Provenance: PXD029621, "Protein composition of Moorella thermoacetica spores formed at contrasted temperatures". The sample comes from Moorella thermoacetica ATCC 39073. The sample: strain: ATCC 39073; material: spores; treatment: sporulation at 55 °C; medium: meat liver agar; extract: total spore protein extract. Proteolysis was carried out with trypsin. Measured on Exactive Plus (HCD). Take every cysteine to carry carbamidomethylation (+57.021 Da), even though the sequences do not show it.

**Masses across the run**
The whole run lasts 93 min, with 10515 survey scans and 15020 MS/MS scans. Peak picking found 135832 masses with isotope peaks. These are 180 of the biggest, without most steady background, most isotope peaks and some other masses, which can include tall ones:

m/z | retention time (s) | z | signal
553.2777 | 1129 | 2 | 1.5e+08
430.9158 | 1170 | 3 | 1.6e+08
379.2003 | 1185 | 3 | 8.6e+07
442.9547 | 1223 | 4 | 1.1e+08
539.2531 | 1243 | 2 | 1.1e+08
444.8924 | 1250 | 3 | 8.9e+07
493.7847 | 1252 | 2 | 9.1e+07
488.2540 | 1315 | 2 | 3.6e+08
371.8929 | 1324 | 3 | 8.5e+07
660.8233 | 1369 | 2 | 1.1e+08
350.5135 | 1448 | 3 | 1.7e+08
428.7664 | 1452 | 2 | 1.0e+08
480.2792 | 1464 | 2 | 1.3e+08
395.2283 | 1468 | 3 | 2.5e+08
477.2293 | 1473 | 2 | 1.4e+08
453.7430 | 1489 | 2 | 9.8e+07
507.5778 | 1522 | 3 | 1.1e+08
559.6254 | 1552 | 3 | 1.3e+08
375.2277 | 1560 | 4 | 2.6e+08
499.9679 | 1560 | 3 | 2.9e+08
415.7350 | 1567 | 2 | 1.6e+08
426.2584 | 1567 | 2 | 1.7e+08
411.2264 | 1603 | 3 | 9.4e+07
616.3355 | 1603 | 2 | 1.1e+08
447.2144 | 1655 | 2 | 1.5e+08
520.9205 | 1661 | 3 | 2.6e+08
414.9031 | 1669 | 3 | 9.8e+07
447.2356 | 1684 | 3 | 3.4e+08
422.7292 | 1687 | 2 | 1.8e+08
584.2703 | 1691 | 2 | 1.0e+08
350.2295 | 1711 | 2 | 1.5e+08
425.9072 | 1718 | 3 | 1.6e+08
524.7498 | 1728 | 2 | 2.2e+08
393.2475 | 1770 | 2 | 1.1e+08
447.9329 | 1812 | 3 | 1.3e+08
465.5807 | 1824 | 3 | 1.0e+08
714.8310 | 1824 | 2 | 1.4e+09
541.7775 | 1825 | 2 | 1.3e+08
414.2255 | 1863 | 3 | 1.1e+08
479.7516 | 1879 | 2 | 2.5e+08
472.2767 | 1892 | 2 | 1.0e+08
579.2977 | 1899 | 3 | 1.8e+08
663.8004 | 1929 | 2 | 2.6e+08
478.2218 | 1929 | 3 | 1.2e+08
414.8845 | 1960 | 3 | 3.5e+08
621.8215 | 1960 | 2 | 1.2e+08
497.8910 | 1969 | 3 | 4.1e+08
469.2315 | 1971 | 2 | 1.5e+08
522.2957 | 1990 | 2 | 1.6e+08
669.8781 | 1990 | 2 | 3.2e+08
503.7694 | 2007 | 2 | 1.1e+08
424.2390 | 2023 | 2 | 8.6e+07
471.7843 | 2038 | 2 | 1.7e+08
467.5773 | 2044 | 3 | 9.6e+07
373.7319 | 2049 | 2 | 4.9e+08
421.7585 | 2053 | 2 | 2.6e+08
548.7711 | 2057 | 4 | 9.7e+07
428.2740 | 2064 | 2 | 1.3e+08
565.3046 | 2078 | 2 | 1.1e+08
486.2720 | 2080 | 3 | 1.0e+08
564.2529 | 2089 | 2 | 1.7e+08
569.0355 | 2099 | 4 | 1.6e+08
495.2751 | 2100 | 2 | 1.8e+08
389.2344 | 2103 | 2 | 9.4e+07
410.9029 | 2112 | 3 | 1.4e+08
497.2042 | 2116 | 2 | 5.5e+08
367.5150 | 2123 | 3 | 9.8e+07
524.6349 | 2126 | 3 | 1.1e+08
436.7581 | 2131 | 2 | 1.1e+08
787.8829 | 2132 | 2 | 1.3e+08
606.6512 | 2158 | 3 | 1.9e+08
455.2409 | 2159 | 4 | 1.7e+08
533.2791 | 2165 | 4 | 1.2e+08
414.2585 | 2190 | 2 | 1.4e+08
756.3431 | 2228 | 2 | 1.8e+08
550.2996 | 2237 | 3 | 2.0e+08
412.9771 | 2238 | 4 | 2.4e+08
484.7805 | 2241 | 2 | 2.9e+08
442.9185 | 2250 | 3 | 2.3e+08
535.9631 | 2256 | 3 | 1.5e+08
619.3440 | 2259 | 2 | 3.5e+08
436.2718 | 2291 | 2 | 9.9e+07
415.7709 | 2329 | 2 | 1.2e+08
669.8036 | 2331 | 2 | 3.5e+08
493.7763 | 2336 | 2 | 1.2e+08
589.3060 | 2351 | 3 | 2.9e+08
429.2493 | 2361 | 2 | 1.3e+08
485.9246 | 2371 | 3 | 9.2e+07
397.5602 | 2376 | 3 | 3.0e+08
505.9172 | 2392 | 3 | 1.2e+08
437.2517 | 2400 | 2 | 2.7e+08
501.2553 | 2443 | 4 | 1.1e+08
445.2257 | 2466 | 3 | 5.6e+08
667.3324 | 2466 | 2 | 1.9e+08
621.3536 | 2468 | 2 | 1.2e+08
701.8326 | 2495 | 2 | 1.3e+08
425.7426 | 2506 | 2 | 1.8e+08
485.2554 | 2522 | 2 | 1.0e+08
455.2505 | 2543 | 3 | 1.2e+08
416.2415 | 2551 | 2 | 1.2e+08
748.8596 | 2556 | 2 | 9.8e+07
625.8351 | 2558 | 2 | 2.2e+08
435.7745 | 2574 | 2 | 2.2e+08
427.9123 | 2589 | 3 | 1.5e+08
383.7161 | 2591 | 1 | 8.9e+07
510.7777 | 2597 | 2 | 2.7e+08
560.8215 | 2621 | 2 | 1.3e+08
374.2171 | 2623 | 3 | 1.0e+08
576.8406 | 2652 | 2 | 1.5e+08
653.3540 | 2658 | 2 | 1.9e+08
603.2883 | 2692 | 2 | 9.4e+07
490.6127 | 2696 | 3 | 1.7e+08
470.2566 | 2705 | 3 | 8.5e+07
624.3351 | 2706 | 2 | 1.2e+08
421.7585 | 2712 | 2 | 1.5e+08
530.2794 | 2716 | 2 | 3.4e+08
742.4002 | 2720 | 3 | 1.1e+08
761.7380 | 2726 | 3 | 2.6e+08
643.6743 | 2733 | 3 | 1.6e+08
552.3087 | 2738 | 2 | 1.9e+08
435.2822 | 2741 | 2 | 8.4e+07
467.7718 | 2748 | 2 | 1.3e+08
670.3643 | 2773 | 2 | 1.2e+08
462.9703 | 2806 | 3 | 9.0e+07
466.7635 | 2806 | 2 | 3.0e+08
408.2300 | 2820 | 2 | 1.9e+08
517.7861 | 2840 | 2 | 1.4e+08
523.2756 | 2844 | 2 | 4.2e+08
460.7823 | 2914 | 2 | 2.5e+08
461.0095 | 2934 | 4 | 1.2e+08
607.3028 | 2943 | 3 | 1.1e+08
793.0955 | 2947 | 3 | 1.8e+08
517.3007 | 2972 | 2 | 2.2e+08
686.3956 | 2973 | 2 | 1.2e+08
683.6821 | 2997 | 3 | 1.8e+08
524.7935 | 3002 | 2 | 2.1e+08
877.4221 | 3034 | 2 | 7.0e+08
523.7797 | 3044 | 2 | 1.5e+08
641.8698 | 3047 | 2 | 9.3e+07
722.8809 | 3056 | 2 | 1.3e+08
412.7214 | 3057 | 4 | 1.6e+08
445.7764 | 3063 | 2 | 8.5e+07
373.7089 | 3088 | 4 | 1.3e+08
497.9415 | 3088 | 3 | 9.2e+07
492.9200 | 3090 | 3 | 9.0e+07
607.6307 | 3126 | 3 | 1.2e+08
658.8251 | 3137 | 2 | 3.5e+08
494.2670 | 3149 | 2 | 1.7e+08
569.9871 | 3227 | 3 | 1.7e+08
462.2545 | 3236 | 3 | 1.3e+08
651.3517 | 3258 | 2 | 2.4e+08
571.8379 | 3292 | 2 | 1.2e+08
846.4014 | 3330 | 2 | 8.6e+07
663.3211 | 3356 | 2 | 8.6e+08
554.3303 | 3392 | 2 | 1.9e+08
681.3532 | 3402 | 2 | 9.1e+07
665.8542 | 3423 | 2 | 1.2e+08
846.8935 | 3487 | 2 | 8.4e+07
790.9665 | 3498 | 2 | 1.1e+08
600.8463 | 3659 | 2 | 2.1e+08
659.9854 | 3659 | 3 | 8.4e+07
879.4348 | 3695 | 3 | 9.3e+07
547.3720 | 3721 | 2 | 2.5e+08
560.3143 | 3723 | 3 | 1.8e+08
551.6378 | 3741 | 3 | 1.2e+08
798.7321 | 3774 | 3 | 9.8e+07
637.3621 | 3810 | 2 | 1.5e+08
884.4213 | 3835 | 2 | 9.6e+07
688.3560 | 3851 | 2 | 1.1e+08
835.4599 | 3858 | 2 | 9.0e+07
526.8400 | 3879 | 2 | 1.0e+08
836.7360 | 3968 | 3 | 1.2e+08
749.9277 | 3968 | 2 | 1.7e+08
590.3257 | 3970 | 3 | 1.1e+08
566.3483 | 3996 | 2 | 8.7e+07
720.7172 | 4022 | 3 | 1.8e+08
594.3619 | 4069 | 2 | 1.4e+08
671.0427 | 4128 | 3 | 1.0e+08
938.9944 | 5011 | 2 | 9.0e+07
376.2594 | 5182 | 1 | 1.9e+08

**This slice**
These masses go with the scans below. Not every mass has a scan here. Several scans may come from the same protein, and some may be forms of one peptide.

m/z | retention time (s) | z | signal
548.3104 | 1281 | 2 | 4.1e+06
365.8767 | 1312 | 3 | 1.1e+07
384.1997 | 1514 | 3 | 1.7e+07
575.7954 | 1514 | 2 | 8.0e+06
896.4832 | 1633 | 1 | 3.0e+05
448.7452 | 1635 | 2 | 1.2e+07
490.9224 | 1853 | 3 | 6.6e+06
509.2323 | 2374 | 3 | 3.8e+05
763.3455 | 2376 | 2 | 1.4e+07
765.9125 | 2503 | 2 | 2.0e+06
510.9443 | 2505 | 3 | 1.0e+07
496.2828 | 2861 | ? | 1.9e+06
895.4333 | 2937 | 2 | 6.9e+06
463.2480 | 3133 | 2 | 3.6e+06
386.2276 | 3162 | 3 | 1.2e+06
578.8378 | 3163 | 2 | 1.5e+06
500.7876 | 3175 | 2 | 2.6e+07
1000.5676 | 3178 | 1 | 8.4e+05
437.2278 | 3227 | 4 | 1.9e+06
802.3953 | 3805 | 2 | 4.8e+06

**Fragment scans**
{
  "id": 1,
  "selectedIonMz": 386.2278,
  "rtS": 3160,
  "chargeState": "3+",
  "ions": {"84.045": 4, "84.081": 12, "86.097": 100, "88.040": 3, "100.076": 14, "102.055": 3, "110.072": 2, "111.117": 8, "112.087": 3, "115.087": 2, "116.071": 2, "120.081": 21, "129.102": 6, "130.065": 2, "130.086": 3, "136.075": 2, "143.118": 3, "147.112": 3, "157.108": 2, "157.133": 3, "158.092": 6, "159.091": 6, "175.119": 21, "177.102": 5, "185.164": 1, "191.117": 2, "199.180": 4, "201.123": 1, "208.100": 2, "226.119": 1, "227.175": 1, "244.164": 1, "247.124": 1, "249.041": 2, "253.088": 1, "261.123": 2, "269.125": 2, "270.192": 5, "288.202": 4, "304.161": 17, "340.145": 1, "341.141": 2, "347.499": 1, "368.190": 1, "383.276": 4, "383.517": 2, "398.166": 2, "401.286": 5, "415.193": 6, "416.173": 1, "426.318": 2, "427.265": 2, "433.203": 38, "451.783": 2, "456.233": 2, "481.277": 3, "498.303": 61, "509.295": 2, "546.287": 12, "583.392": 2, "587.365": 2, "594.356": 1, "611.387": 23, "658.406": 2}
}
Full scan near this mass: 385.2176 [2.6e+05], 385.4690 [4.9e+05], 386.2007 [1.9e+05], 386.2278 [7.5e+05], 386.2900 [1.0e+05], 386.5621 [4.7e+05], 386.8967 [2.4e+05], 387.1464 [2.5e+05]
What it could be:
  RLLDLIEER | 0.99
Peak annotations:
84.045  imm. E-H2O
86.097  imm. L/I
88.040  imm. D
102.055  imm. E
112.087  imm. R-NH3
157.108  y1-H2O
158.092  y1-NH3
175.119  y1
199.180  int. LL-CO
208.100  y3-H2O 2+
227.175  int. LL
270.192  b2
304.161  y2
383.276  b3
415.193  y3-H2O
416.173  y3-NH3
433.203  y3
481.277  b4-NH3
498.303  b4
546.287  y4
583.392  a5
594.356  b5-NH3
611.387  b5

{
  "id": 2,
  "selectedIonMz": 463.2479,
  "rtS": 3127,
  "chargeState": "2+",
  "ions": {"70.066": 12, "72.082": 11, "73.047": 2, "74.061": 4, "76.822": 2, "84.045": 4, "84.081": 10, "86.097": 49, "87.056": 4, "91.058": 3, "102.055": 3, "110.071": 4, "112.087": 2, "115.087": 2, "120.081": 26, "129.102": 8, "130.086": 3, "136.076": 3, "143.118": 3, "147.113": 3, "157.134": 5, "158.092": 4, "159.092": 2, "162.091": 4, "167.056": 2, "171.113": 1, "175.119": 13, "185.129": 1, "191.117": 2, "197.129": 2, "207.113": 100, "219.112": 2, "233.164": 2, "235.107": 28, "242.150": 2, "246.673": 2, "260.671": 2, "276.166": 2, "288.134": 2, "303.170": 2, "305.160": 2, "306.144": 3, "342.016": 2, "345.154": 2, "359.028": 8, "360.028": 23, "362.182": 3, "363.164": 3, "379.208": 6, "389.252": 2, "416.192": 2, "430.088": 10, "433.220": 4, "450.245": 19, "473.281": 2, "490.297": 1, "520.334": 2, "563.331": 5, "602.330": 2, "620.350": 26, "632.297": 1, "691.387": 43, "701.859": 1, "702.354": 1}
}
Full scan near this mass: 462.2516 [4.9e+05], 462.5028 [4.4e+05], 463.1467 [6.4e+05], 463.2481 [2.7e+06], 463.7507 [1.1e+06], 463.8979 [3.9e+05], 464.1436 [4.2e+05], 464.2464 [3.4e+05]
What it could be:
  SFAGIAGFR | 0.99
Peak annotations:
86.097  imm. L/I
112.087  imm. R-NH3
120.081  imm. F
143.118  int. GI-CO
157.134  int. IA-CO
158.092  y1-NH3
171.113  int. GI
175.119  y1
185.129  int. IA
191.117  int. FA-CO
207.113  a2
219.112  int. FA
235.107  b2
242.150  int. AGI
288.134  b3-H2O
305.160  y2-NH3
306.144  b3
345.154  b4-H2O
362.182  y3-NH3
363.164  b4
379.208  y3
433.220  y4-NH3
450.245  y4
563.331  y5
620.350  y6
691.387  y7

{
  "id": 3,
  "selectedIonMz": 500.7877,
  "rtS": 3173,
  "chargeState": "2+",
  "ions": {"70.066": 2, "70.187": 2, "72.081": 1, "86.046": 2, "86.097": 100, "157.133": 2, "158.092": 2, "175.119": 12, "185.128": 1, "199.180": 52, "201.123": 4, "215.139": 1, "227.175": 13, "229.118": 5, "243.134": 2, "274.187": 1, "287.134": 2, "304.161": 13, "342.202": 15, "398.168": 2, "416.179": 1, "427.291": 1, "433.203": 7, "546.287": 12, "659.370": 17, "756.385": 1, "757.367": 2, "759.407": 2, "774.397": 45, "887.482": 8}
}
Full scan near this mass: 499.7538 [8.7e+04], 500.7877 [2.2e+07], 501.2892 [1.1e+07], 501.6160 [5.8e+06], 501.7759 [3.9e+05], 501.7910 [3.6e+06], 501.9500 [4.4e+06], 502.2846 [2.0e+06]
Compared with scan 1, the neutral mass is about 156.10 Da lighter. Recurring here: that scan's y1, y2, y3 and y4. Shifted by that mass: scan 1's b3 to 227.175 (b2 here), b4 to 342.202 (b3 here).
What it could be:
  LLDLIEER | 0.99
Peak annotations:
86.097  imm. L/I
158.092  y1-NH3
175.119  y1
199.180  a2
201.123  int. LD-CO
215.139  int. IE-CO
227.175  b2
229.118  int. LD
243.134  int. IE
287.134  y2-NH3
304.161  y2
342.202  b3
416.179  y3-NH3
433.203  y3
546.287  y4
659.370  y5
756.385  y6-H2O
757.367  y6-NH3
774.397  y6
887.482  y7

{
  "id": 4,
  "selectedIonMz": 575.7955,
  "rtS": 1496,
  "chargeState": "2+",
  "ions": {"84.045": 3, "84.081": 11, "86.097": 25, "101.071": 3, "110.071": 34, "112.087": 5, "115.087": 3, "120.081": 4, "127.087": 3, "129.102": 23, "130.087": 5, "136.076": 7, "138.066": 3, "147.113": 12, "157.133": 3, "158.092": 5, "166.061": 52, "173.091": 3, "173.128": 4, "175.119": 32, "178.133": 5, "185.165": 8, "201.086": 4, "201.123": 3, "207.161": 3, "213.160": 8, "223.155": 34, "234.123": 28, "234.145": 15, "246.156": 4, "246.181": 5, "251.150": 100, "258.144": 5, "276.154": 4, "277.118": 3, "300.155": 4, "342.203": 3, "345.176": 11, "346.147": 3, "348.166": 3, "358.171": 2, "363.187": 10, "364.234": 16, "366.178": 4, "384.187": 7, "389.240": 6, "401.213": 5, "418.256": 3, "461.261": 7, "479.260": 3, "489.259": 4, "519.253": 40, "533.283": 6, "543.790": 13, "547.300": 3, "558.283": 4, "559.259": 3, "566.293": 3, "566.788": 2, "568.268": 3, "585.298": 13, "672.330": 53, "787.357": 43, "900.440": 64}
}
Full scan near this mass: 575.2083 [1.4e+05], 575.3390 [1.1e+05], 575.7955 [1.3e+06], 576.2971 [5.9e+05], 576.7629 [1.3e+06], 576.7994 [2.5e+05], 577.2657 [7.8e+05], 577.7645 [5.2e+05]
What it could be:
  IHIDSPSPER | 0.99
Peak annotations:
84.045  imm. E-H2O
86.097  imm. L/I
110.071  imm. H
112.087  imm. R-NH3
158.092  y1-NH3
175.119  y1
223.155  a2
251.150  b2
364.234  b3
366.178  int. HID
384.187  y3-NH3
401.213  y3
479.260  b4
519.253  y9 2+
566.293  b5
566.788  p-H2O 2+
568.268  y5-NH3
585.298  y5
672.330  y6
787.357  y7
900.440  y8

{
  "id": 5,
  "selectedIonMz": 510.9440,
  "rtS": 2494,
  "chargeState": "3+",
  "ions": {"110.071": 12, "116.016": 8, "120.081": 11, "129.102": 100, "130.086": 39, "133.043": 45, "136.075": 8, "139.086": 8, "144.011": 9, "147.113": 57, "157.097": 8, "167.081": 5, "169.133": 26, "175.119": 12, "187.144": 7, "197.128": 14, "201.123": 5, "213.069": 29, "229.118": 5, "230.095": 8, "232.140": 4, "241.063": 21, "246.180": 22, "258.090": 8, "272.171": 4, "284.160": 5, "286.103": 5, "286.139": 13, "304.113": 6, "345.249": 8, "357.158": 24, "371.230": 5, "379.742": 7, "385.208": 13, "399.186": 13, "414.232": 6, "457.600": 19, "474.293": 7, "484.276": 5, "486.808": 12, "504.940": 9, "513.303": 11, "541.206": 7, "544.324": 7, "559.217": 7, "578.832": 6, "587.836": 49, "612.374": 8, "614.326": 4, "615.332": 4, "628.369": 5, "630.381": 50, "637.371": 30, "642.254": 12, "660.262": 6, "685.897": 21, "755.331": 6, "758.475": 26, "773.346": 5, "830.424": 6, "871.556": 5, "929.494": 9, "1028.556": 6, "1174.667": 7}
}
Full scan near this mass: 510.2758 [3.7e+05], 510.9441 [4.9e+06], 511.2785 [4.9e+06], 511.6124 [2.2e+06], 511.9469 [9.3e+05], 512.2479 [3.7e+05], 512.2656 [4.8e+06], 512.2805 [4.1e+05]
What it could be:
  CPVSDTLKGVEVVK | 0.99
Peak annotations:
129.102  y1-H2O
130.086  y1-NH3
133.043  a1
147.113  y1
157.097  int. GV
169.133  int. PV-CO
197.128  int. PV
201.123  int. VE-CO
229.118  int. VE
230.095  a2
246.180  y2
258.090  b2
284.160  int. PVS
286.103  int. SDT-H2O
286.139  int. GVE
304.113  int. SDT
345.249  y3
357.158  b3
371.230  y7-NH3 2+
379.742  y7 2+
385.208  int. GVEV
399.186  int. PVSD
414.232  int. KGVE
457.600  y13 3+
474.293  y4
486.808  y9 2+
504.940  p-H2O 3+
541.206  b5-H2O
544.324  y10 2+
559.217  b5
578.832  y11-H2O 2+
587.836  y11 2+
612.374  y6-H2O
628.369  y12-H2O 2+
630.381  y6
637.371  y12 2+
642.254  b6-H2O
660.262  b6
685.897  y13 2+
755.331  b7-H2O
758.475  y7
773.346  b7
871.556  y8
1174.667  y11

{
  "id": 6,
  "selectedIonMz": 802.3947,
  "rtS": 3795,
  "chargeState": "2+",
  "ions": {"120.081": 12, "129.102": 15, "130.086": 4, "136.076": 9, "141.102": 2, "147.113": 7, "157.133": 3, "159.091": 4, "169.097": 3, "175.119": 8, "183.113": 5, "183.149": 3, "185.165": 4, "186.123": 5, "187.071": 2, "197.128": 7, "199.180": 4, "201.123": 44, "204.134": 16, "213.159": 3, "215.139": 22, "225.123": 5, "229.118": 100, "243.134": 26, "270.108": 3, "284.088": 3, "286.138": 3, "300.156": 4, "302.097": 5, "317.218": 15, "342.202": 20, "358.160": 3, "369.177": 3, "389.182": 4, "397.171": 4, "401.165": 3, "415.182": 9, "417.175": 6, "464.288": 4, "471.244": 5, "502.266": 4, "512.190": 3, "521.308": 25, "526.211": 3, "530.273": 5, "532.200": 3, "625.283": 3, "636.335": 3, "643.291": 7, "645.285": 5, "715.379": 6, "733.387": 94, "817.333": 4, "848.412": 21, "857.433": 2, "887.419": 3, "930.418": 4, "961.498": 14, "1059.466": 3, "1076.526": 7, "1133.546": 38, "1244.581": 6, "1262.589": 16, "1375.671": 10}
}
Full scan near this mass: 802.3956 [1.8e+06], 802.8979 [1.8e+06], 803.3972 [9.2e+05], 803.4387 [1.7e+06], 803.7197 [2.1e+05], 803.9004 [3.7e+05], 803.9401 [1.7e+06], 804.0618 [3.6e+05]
What it could be:
  VELEGDLDPDGFLGK | 0.99
Peak annotations:
120.081  imm. F
129.102  y1-H2O
130.086  y1-NH3
147.113  y1
186.123  y2-H2O
187.071  int. EG
201.123  a2
204.134  y2
215.139  int. EL-CO
225.123  int. EL-H2O
229.118  b2
243.134  int. EL
270.108  int. PDG
284.088  int. EGD-H2O
286.138  int. GDL
300.156  int. LEG
302.097  int. EGD
317.218  y3
342.202  b3
401.165  int. GDLD
415.182  int. LEGD
417.175  int. PDGF
464.288  y4
471.244  b4
521.308  y5
625.283  b6-H2O
636.335  y6
643.291  b6
715.379  y7-H2O
733.387  y7
848.412  y8
961.498  y9
1076.526  y10
1133.546  y11
1244.581  y12-H2O
1262.589  y12
1375.671  y13

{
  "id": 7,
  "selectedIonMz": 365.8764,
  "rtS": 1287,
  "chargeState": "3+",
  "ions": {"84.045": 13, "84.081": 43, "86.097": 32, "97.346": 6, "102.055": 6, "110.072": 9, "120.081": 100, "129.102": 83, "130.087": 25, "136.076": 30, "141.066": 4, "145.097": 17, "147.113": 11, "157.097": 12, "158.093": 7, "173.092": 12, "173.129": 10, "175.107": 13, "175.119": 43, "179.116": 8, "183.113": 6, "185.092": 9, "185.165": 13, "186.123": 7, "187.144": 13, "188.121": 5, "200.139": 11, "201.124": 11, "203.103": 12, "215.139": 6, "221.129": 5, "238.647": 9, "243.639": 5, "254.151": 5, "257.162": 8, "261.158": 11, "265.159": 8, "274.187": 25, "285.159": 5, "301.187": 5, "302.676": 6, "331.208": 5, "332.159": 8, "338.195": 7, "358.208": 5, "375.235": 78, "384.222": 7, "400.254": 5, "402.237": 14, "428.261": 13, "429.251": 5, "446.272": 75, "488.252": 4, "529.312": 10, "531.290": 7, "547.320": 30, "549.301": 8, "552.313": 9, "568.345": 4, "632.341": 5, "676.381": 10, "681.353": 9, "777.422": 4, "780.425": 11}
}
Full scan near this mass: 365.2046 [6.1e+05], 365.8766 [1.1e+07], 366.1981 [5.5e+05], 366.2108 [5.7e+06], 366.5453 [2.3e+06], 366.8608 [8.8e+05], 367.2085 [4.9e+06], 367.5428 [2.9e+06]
What it could be:
  AKTTFTATVR | 0.98
Peak annotations:
84.081  imm. K-NH3
120.081  imm. F
145.097  int. TA-CO
158.093  y1-NH3
173.092  int. TA
173.129  int. TV-CO
175.107  int. TT-CO
175.119  y1
179.116  y3-H2O 2+
183.113  b2-NH3
185.092  int. TT-H2O
188.121  y3 2+
200.139  b2
201.124  int. TV
203.103  int. TT
257.162  y2-NH3
265.159  y5-H2O 2+
274.187  y2
301.187  b3
358.208  y3-NH3
375.235  y3
384.222  b4-H2O
402.237  b4
428.261  y4-H2O
446.272  y4
529.312  y5-H2O
531.290  b5-H2O
547.320  y5
549.301  b5
632.341  b6-H2O
676.381  y6-H2O
777.422  y7-H2O

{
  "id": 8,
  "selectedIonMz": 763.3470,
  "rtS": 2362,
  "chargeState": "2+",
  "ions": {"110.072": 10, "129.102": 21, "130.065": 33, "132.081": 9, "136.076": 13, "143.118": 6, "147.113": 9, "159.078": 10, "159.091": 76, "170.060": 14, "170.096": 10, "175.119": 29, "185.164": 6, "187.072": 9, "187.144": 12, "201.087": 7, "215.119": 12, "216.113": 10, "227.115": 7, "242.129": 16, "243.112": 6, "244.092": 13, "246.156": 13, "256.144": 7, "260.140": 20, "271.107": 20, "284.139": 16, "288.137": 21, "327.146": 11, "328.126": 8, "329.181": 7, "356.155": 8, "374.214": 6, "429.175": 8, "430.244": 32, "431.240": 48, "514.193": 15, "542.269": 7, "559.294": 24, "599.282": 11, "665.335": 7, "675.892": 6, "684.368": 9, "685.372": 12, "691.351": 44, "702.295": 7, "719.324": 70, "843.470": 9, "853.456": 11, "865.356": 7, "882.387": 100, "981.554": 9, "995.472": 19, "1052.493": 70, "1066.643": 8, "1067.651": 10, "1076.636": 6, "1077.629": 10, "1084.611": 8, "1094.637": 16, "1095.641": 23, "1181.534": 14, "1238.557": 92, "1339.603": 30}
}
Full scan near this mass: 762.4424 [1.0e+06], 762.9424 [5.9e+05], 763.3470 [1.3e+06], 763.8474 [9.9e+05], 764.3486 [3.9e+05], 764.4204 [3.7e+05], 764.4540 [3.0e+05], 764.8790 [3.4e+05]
What it could be:
  WTGEGLYCQGQAR | 0.99
Peak annotations:
136.076  imm. Y
159.078  int. TG
159.091  imm. W
175.119  y1
187.072  int. GE
244.092  int. GEG
246.156  y2
260.140  a2
288.137  b2
327.146  b3-H2O
374.214  y3
542.269  y5-NH3
559.294  y5
702.295  y6-NH3
719.324  y6
865.356  y7-NH3
882.387  y7
995.472  y8
1052.493  y9
1181.534  y10
1238.557  y11
1339.603  y12

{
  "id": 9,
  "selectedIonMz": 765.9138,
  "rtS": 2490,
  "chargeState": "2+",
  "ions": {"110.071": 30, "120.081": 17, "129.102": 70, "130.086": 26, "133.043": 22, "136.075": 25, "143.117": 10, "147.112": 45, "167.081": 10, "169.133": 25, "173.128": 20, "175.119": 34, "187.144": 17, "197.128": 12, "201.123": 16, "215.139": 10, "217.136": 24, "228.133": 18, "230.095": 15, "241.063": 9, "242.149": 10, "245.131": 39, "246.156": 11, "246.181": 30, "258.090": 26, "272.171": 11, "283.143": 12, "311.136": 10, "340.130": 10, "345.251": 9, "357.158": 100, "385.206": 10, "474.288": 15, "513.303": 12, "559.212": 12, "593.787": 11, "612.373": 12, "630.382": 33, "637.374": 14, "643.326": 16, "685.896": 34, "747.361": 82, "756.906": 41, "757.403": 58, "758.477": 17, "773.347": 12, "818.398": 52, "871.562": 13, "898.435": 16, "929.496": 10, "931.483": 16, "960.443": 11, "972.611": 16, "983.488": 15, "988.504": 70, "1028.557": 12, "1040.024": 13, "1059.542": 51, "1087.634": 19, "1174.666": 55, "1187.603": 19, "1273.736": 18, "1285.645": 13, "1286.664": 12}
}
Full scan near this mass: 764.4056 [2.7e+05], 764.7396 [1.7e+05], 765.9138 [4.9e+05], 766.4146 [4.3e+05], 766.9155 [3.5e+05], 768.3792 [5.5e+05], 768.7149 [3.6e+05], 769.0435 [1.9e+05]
Same neutral mass as scan 5, in a different charge state and at about the same time. The peaks in common include scan 5's y3, y4, y6, y7, y8, y11, y12 2+ and y13 2+.
What it could be:
  CPVSDTLKGVEVVK | 0.99
Peak annotations:
129.102  y1-H2O
130.086  y1-NH3
133.043  a1
147.112  y1
169.133  int. PV-CO
187.144  int. TL-CO
197.128  int. PV
215.139  int. TL
230.095  a2
246.181  y2
258.090  b2
345.251  y3
357.158  b3
385.206  int. GVEV
474.288  y4
559.212  b5
593.787  b11 2+
612.373  y6-H2O
630.382  y6
637.374  y12 2+
643.326  b12 2+
685.896  y13 2+
756.906  p-H2O 2+
757.403  p-NH3 2+
758.477  y7
773.347  b7
871.562  y8
972.611  y9
1087.634  y10
1174.666  y11
1273.736  y12
1285.645  b12
Probable co-eluting peptide: LMVQAGLAPSTSEAR/2 at m/z 765.90, with y1 175.119, b2 245.131, y2 246.156, y7 747.361, y8 818.398, y9 931.483, y10 988.504, y11 1059.542, y12 1187.603, y13 1286.664

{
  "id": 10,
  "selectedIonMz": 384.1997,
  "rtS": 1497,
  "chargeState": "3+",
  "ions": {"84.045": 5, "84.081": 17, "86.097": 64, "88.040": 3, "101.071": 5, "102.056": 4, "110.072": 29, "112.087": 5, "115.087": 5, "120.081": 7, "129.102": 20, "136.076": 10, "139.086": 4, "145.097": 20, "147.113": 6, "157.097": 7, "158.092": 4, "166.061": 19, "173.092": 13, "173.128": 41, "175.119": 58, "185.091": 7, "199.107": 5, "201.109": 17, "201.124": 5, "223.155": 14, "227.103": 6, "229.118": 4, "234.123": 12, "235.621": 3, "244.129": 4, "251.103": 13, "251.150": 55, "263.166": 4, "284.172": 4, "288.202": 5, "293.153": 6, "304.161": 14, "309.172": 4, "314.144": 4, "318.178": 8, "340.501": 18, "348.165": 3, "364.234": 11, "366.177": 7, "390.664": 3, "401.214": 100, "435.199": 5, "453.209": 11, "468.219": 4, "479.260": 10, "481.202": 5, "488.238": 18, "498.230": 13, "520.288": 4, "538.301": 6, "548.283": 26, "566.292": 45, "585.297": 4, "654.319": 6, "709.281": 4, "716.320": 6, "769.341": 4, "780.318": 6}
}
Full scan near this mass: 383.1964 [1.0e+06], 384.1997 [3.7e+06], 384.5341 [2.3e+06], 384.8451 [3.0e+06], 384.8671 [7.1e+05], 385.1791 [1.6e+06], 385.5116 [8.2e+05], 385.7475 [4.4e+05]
The same neutral mass as scan 4, in a different charge state and at about the same time. The peaks in common include that scan's b2, b3, b4, b5, y1, y3 and y5.
What it could be:
  IHIDSPSPER | 0.99
Peak annotations:
84.045  imm. E-H2O
86.097  imm. L/I
88.040  imm. D
102.056  imm. E
110.072  imm. H
112.087  imm. R-NH3
157.097  int. SP-CO
158.092  y1-NH3
175.119  y1
185.091  int. SP
199.107  int. PE-CO
201.109  y3 2+
201.124  int. ID-CO
223.155  a2
227.103  int. PE
229.118  int. ID
235.621  y4-H2O 2+
251.150  b2
293.153  y5 2+
304.161  y2
364.234  b3
366.177  int. HID
401.214  y3
453.209  int. HIDS
479.260  b4
538.301  a5
548.283  b5-H2O
566.292  b5
585.297  y5
654.319  y6-H2O
769.341  y7-H2O

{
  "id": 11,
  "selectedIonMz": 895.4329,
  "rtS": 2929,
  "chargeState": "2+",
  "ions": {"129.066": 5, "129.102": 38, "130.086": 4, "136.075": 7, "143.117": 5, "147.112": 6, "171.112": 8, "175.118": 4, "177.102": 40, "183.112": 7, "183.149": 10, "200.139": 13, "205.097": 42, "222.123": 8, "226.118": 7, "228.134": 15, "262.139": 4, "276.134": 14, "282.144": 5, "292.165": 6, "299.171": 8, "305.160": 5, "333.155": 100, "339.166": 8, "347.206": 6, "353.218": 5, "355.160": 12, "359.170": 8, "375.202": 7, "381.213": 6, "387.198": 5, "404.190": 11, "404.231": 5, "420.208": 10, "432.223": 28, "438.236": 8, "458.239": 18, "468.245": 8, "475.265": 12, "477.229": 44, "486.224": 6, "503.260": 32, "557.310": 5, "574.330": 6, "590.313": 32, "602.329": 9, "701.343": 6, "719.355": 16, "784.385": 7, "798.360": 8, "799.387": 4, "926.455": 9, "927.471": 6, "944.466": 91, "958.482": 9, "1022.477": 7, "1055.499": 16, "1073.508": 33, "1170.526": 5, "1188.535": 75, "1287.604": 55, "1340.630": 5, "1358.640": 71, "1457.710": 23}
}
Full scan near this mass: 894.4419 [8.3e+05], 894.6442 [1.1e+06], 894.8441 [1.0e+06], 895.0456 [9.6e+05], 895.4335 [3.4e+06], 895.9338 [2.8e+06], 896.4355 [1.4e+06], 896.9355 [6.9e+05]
What it could be:
  GFQVAVDEPQELGGTDK | 0.99
Peak annotations:
129.102  y1-H2O
130.086  y1-NH3
143.117  int. VA-CO
147.112  y1
171.112  int. VA
177.102  a2
200.139  int. QV-CO
205.097  b2
226.118  int. PQ
228.134  int. QV
262.139  y2
276.134  int. FQ
299.171  int. QVA
305.160  a3
333.155  b3
355.160  int. EPQ
375.202  int. FQV
404.231  a4
420.208  y4
432.223  b4
468.245  int. PQEL
475.265  a5
477.229  y5
503.260  b5
574.330  a6
590.313  y6
602.329  b6
701.343  y7-H2O
719.355  y7
784.385  y15-H2O 2+
926.455  y9-H2O
944.466  y9
1055.499  y10-H2O
1073.508  y10
1170.526  y11-H2O
1188.535  y11
1287.604  y12
1340.630  y13-H2O
1358.640  y13
1457.710  y14

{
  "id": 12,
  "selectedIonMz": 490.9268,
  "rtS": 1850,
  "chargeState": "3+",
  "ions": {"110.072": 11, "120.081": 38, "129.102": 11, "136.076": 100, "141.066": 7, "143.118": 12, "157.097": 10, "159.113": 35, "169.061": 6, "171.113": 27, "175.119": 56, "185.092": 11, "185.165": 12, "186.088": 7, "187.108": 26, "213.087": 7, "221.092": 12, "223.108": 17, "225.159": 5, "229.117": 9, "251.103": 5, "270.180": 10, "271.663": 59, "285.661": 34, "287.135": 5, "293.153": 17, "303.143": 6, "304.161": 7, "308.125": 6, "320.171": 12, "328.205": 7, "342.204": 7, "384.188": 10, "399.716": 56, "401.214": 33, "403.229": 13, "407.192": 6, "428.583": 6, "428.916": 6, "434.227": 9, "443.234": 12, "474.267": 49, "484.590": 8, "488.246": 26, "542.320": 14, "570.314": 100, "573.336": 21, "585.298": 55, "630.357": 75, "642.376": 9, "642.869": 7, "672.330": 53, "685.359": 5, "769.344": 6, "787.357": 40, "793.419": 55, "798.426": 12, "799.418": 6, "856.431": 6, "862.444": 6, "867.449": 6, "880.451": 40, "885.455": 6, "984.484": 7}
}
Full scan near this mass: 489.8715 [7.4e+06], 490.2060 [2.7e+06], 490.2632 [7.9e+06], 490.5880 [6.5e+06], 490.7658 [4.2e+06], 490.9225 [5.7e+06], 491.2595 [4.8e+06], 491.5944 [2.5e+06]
What it could be:
  YRIHIDSPSPER selected as M+1 | 0.90
Peak annotations:
110.072  imm. H
136.076  imm. Y
157.097  int. SP-CO
175.119  y1
185.092  int. SP
229.117  int. ID
285.661  b4 2+
287.135  y2-NH3
293.153  y5 2+
303.143  b2-NH3
304.161  y2
320.171  b2
342.204  b5 2+
384.188  y3-NH3
399.716  b6 2+
401.214  y3
434.227  b7-H2O 2+
443.234  b7 2+
488.246  y4
542.320  a4
570.314  b4
585.298  y5
672.330  y6
769.344  y7-H2O
787.357  y7
798.426  b6
867.449  b7-H2O
885.455  b7

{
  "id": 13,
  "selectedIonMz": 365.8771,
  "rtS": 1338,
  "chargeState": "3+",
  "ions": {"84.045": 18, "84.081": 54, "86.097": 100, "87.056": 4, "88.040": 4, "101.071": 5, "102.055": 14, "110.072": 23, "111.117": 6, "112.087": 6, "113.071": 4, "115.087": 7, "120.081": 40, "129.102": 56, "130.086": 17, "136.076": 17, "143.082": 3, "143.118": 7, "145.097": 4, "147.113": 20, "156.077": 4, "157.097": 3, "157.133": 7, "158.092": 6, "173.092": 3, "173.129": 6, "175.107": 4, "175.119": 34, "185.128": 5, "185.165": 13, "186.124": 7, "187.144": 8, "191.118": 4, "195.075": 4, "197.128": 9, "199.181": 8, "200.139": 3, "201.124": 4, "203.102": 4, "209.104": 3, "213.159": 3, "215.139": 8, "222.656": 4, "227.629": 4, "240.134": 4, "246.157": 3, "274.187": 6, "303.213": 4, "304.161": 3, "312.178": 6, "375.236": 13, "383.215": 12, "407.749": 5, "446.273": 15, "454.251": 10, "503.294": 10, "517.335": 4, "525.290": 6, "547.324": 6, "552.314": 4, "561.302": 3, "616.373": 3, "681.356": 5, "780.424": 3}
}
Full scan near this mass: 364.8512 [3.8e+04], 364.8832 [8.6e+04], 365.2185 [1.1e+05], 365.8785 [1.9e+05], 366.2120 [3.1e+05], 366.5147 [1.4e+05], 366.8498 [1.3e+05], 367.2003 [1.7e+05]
Same precursor as scan 7. The peaks in common include that scan's b2, y1, y2, y3, y4 and y5.
What it could be:
  AKTTFTATVR | 0.98
Peak annotations:
84.081  imm. K-NH3
112.087  imm. R-NH3
120.081  imm. F
158.092  y1-NH3
175.119  y1
200.139  b2
274.187  y2
375.236  y3
446.273  y4
547.324  y5

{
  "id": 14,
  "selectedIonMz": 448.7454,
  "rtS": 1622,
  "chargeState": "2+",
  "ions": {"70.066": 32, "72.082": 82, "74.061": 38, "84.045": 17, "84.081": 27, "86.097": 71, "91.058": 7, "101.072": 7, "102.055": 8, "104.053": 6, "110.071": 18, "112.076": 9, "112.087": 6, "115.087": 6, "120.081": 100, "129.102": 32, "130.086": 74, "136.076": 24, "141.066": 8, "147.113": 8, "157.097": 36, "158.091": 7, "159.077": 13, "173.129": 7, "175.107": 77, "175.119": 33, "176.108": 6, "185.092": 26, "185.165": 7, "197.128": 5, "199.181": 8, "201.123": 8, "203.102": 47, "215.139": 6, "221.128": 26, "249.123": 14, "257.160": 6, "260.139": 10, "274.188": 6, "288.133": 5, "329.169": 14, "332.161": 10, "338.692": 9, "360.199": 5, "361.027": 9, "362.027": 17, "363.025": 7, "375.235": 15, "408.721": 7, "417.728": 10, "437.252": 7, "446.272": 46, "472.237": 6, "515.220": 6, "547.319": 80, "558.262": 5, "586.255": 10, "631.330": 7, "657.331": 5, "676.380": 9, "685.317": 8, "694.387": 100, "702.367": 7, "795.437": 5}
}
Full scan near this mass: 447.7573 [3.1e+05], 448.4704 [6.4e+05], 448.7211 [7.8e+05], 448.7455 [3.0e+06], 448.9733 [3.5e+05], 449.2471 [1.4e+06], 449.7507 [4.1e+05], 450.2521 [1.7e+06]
Against scan 7, the neutral mass is about 199.13 Da lighter. Recurring here: scan 7's y1, y2, y3, y4 and y5. Shifted by that mass: scan 7's b4 to 203.102 (b2 here).
What it could be:
  TTFTATVR | 0.99
Peak annotations:
72.082  imm. V
74.061  a1
112.087  imm. R-NH3
120.081  imm. F
158.091  y1-NH3
173.129  int. TV-CO
175.107  a2
175.119  y1
185.092  b2-H2O
201.123  int. TV
203.102  b2
221.128  int. TF-CO
249.123  int. TF
257.160  y2-NH3
274.188  y2
332.161  b3-H2O
338.692  y6-H2O 2+
375.235  y3
446.272  y4
547.319  y5
676.380  y6-H2O
694.387  y6
795.437  y7

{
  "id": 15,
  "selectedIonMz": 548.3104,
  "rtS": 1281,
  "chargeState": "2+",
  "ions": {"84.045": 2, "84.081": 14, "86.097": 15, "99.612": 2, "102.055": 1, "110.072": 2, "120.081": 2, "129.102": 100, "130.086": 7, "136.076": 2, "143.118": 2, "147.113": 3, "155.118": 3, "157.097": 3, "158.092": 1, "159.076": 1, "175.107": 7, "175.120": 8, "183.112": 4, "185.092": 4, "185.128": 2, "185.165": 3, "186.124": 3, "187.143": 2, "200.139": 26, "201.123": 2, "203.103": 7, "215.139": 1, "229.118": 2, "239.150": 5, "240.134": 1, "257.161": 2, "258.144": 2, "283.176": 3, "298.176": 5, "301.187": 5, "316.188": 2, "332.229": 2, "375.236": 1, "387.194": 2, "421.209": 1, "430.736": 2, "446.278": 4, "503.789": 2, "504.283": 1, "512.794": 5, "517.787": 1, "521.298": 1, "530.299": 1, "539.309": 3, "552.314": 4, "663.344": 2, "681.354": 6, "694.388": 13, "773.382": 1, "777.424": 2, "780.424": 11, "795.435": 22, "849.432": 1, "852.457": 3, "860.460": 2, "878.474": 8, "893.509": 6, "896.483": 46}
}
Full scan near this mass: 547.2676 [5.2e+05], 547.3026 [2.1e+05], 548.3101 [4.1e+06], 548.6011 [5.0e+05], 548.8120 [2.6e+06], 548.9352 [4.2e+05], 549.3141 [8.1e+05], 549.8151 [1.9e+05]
Same neutral mass as scan 7, at another charge and at about the same time. The peaks in common include that scan's b2, b3, y1 and y3.
What it could be:
  AKTTFTATVR | 0.99
Peak annotations:
84.081  imm. K-NH3
120.081  imm. F
158.092  y1-NH3
175.120  y1
183.112  b2-NH3
200.139  b2
257.161  y2-NH3
283.176  b3-H2O
301.187  b3
375.236  y3
421.209  int. TFTA
503.789  y9-H2O 2+
504.283  y9-NH3 2+
512.794  y9 2+
539.309  p-H2O 2+
694.388  y6
777.424  y7-H2O
795.435  y7
878.474  y8-H2O
896.483  y8

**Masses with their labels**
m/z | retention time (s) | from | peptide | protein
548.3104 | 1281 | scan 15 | AKTTFTATVR | OsmC-like protein (Q2RH97)
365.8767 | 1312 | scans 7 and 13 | AKTTFTATVR | OsmC-like protein (Q2RH97)
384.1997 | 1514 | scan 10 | IHIDSPSPER | OsmC-like protein (Q2RH97)
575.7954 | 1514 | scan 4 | IHIDSPSPER | OsmC-like protein (Q2RH97)
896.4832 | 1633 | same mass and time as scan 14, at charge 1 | TTFTATVR | OsmC-like protein (Q2RH97)
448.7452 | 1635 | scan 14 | TTFTATVR | OsmC-like protein (Q2RH97)
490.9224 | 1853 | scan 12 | YRIHIDSPSPER selected as M+1 | OsmC-like protein (Q2RH97)
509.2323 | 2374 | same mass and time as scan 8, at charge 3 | WTGEGLYCQGQAR | OsmC-like protein (Q2RH97)
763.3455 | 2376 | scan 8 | WTGEGLYCQGQAR | OsmC-like protein (Q2RH97)
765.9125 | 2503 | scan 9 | CPVSDTLKGVEVVK | OsmC-like protein (Q2RH97)
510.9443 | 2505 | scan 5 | CPVSDTLKGVEVVK | OsmC-like protein (Q2RH97)
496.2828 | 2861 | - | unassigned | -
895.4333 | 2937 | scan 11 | GFQVAVDEPQELGGTDK | OsmC-like protein (Q2RH97)
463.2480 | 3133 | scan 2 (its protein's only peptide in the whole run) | SFAGIAGFR | DUF86 domain-containing protein (Q2RM24) (rests on one peptide)
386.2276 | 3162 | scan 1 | RLLDLIEER | OsmC-like protein (Q2RH97)
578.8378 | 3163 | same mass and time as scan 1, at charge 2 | RLLDLIEER | OsmC-like protein (Q2RH97)
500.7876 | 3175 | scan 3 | LLDLIEER | OsmC-like protein (Q2RH97)
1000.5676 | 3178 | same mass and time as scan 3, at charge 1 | LLDLIEER | OsmC-like protein (Q2RH97)
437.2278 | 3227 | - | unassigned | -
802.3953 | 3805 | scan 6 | VELEGDLDPDGFLGK | OsmC-like protein (Q2RH97)

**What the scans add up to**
- Scans 1, 3, 4, 5, 6, 7, 8, 9, 10, 11, 12, 13, 14 and 15: 10 peptides of OsmC-like protein (Moth_1892, Q2RH97). These scans cover residues 2-41, 77-91, 104-115 and 119-141 of its 148 residues.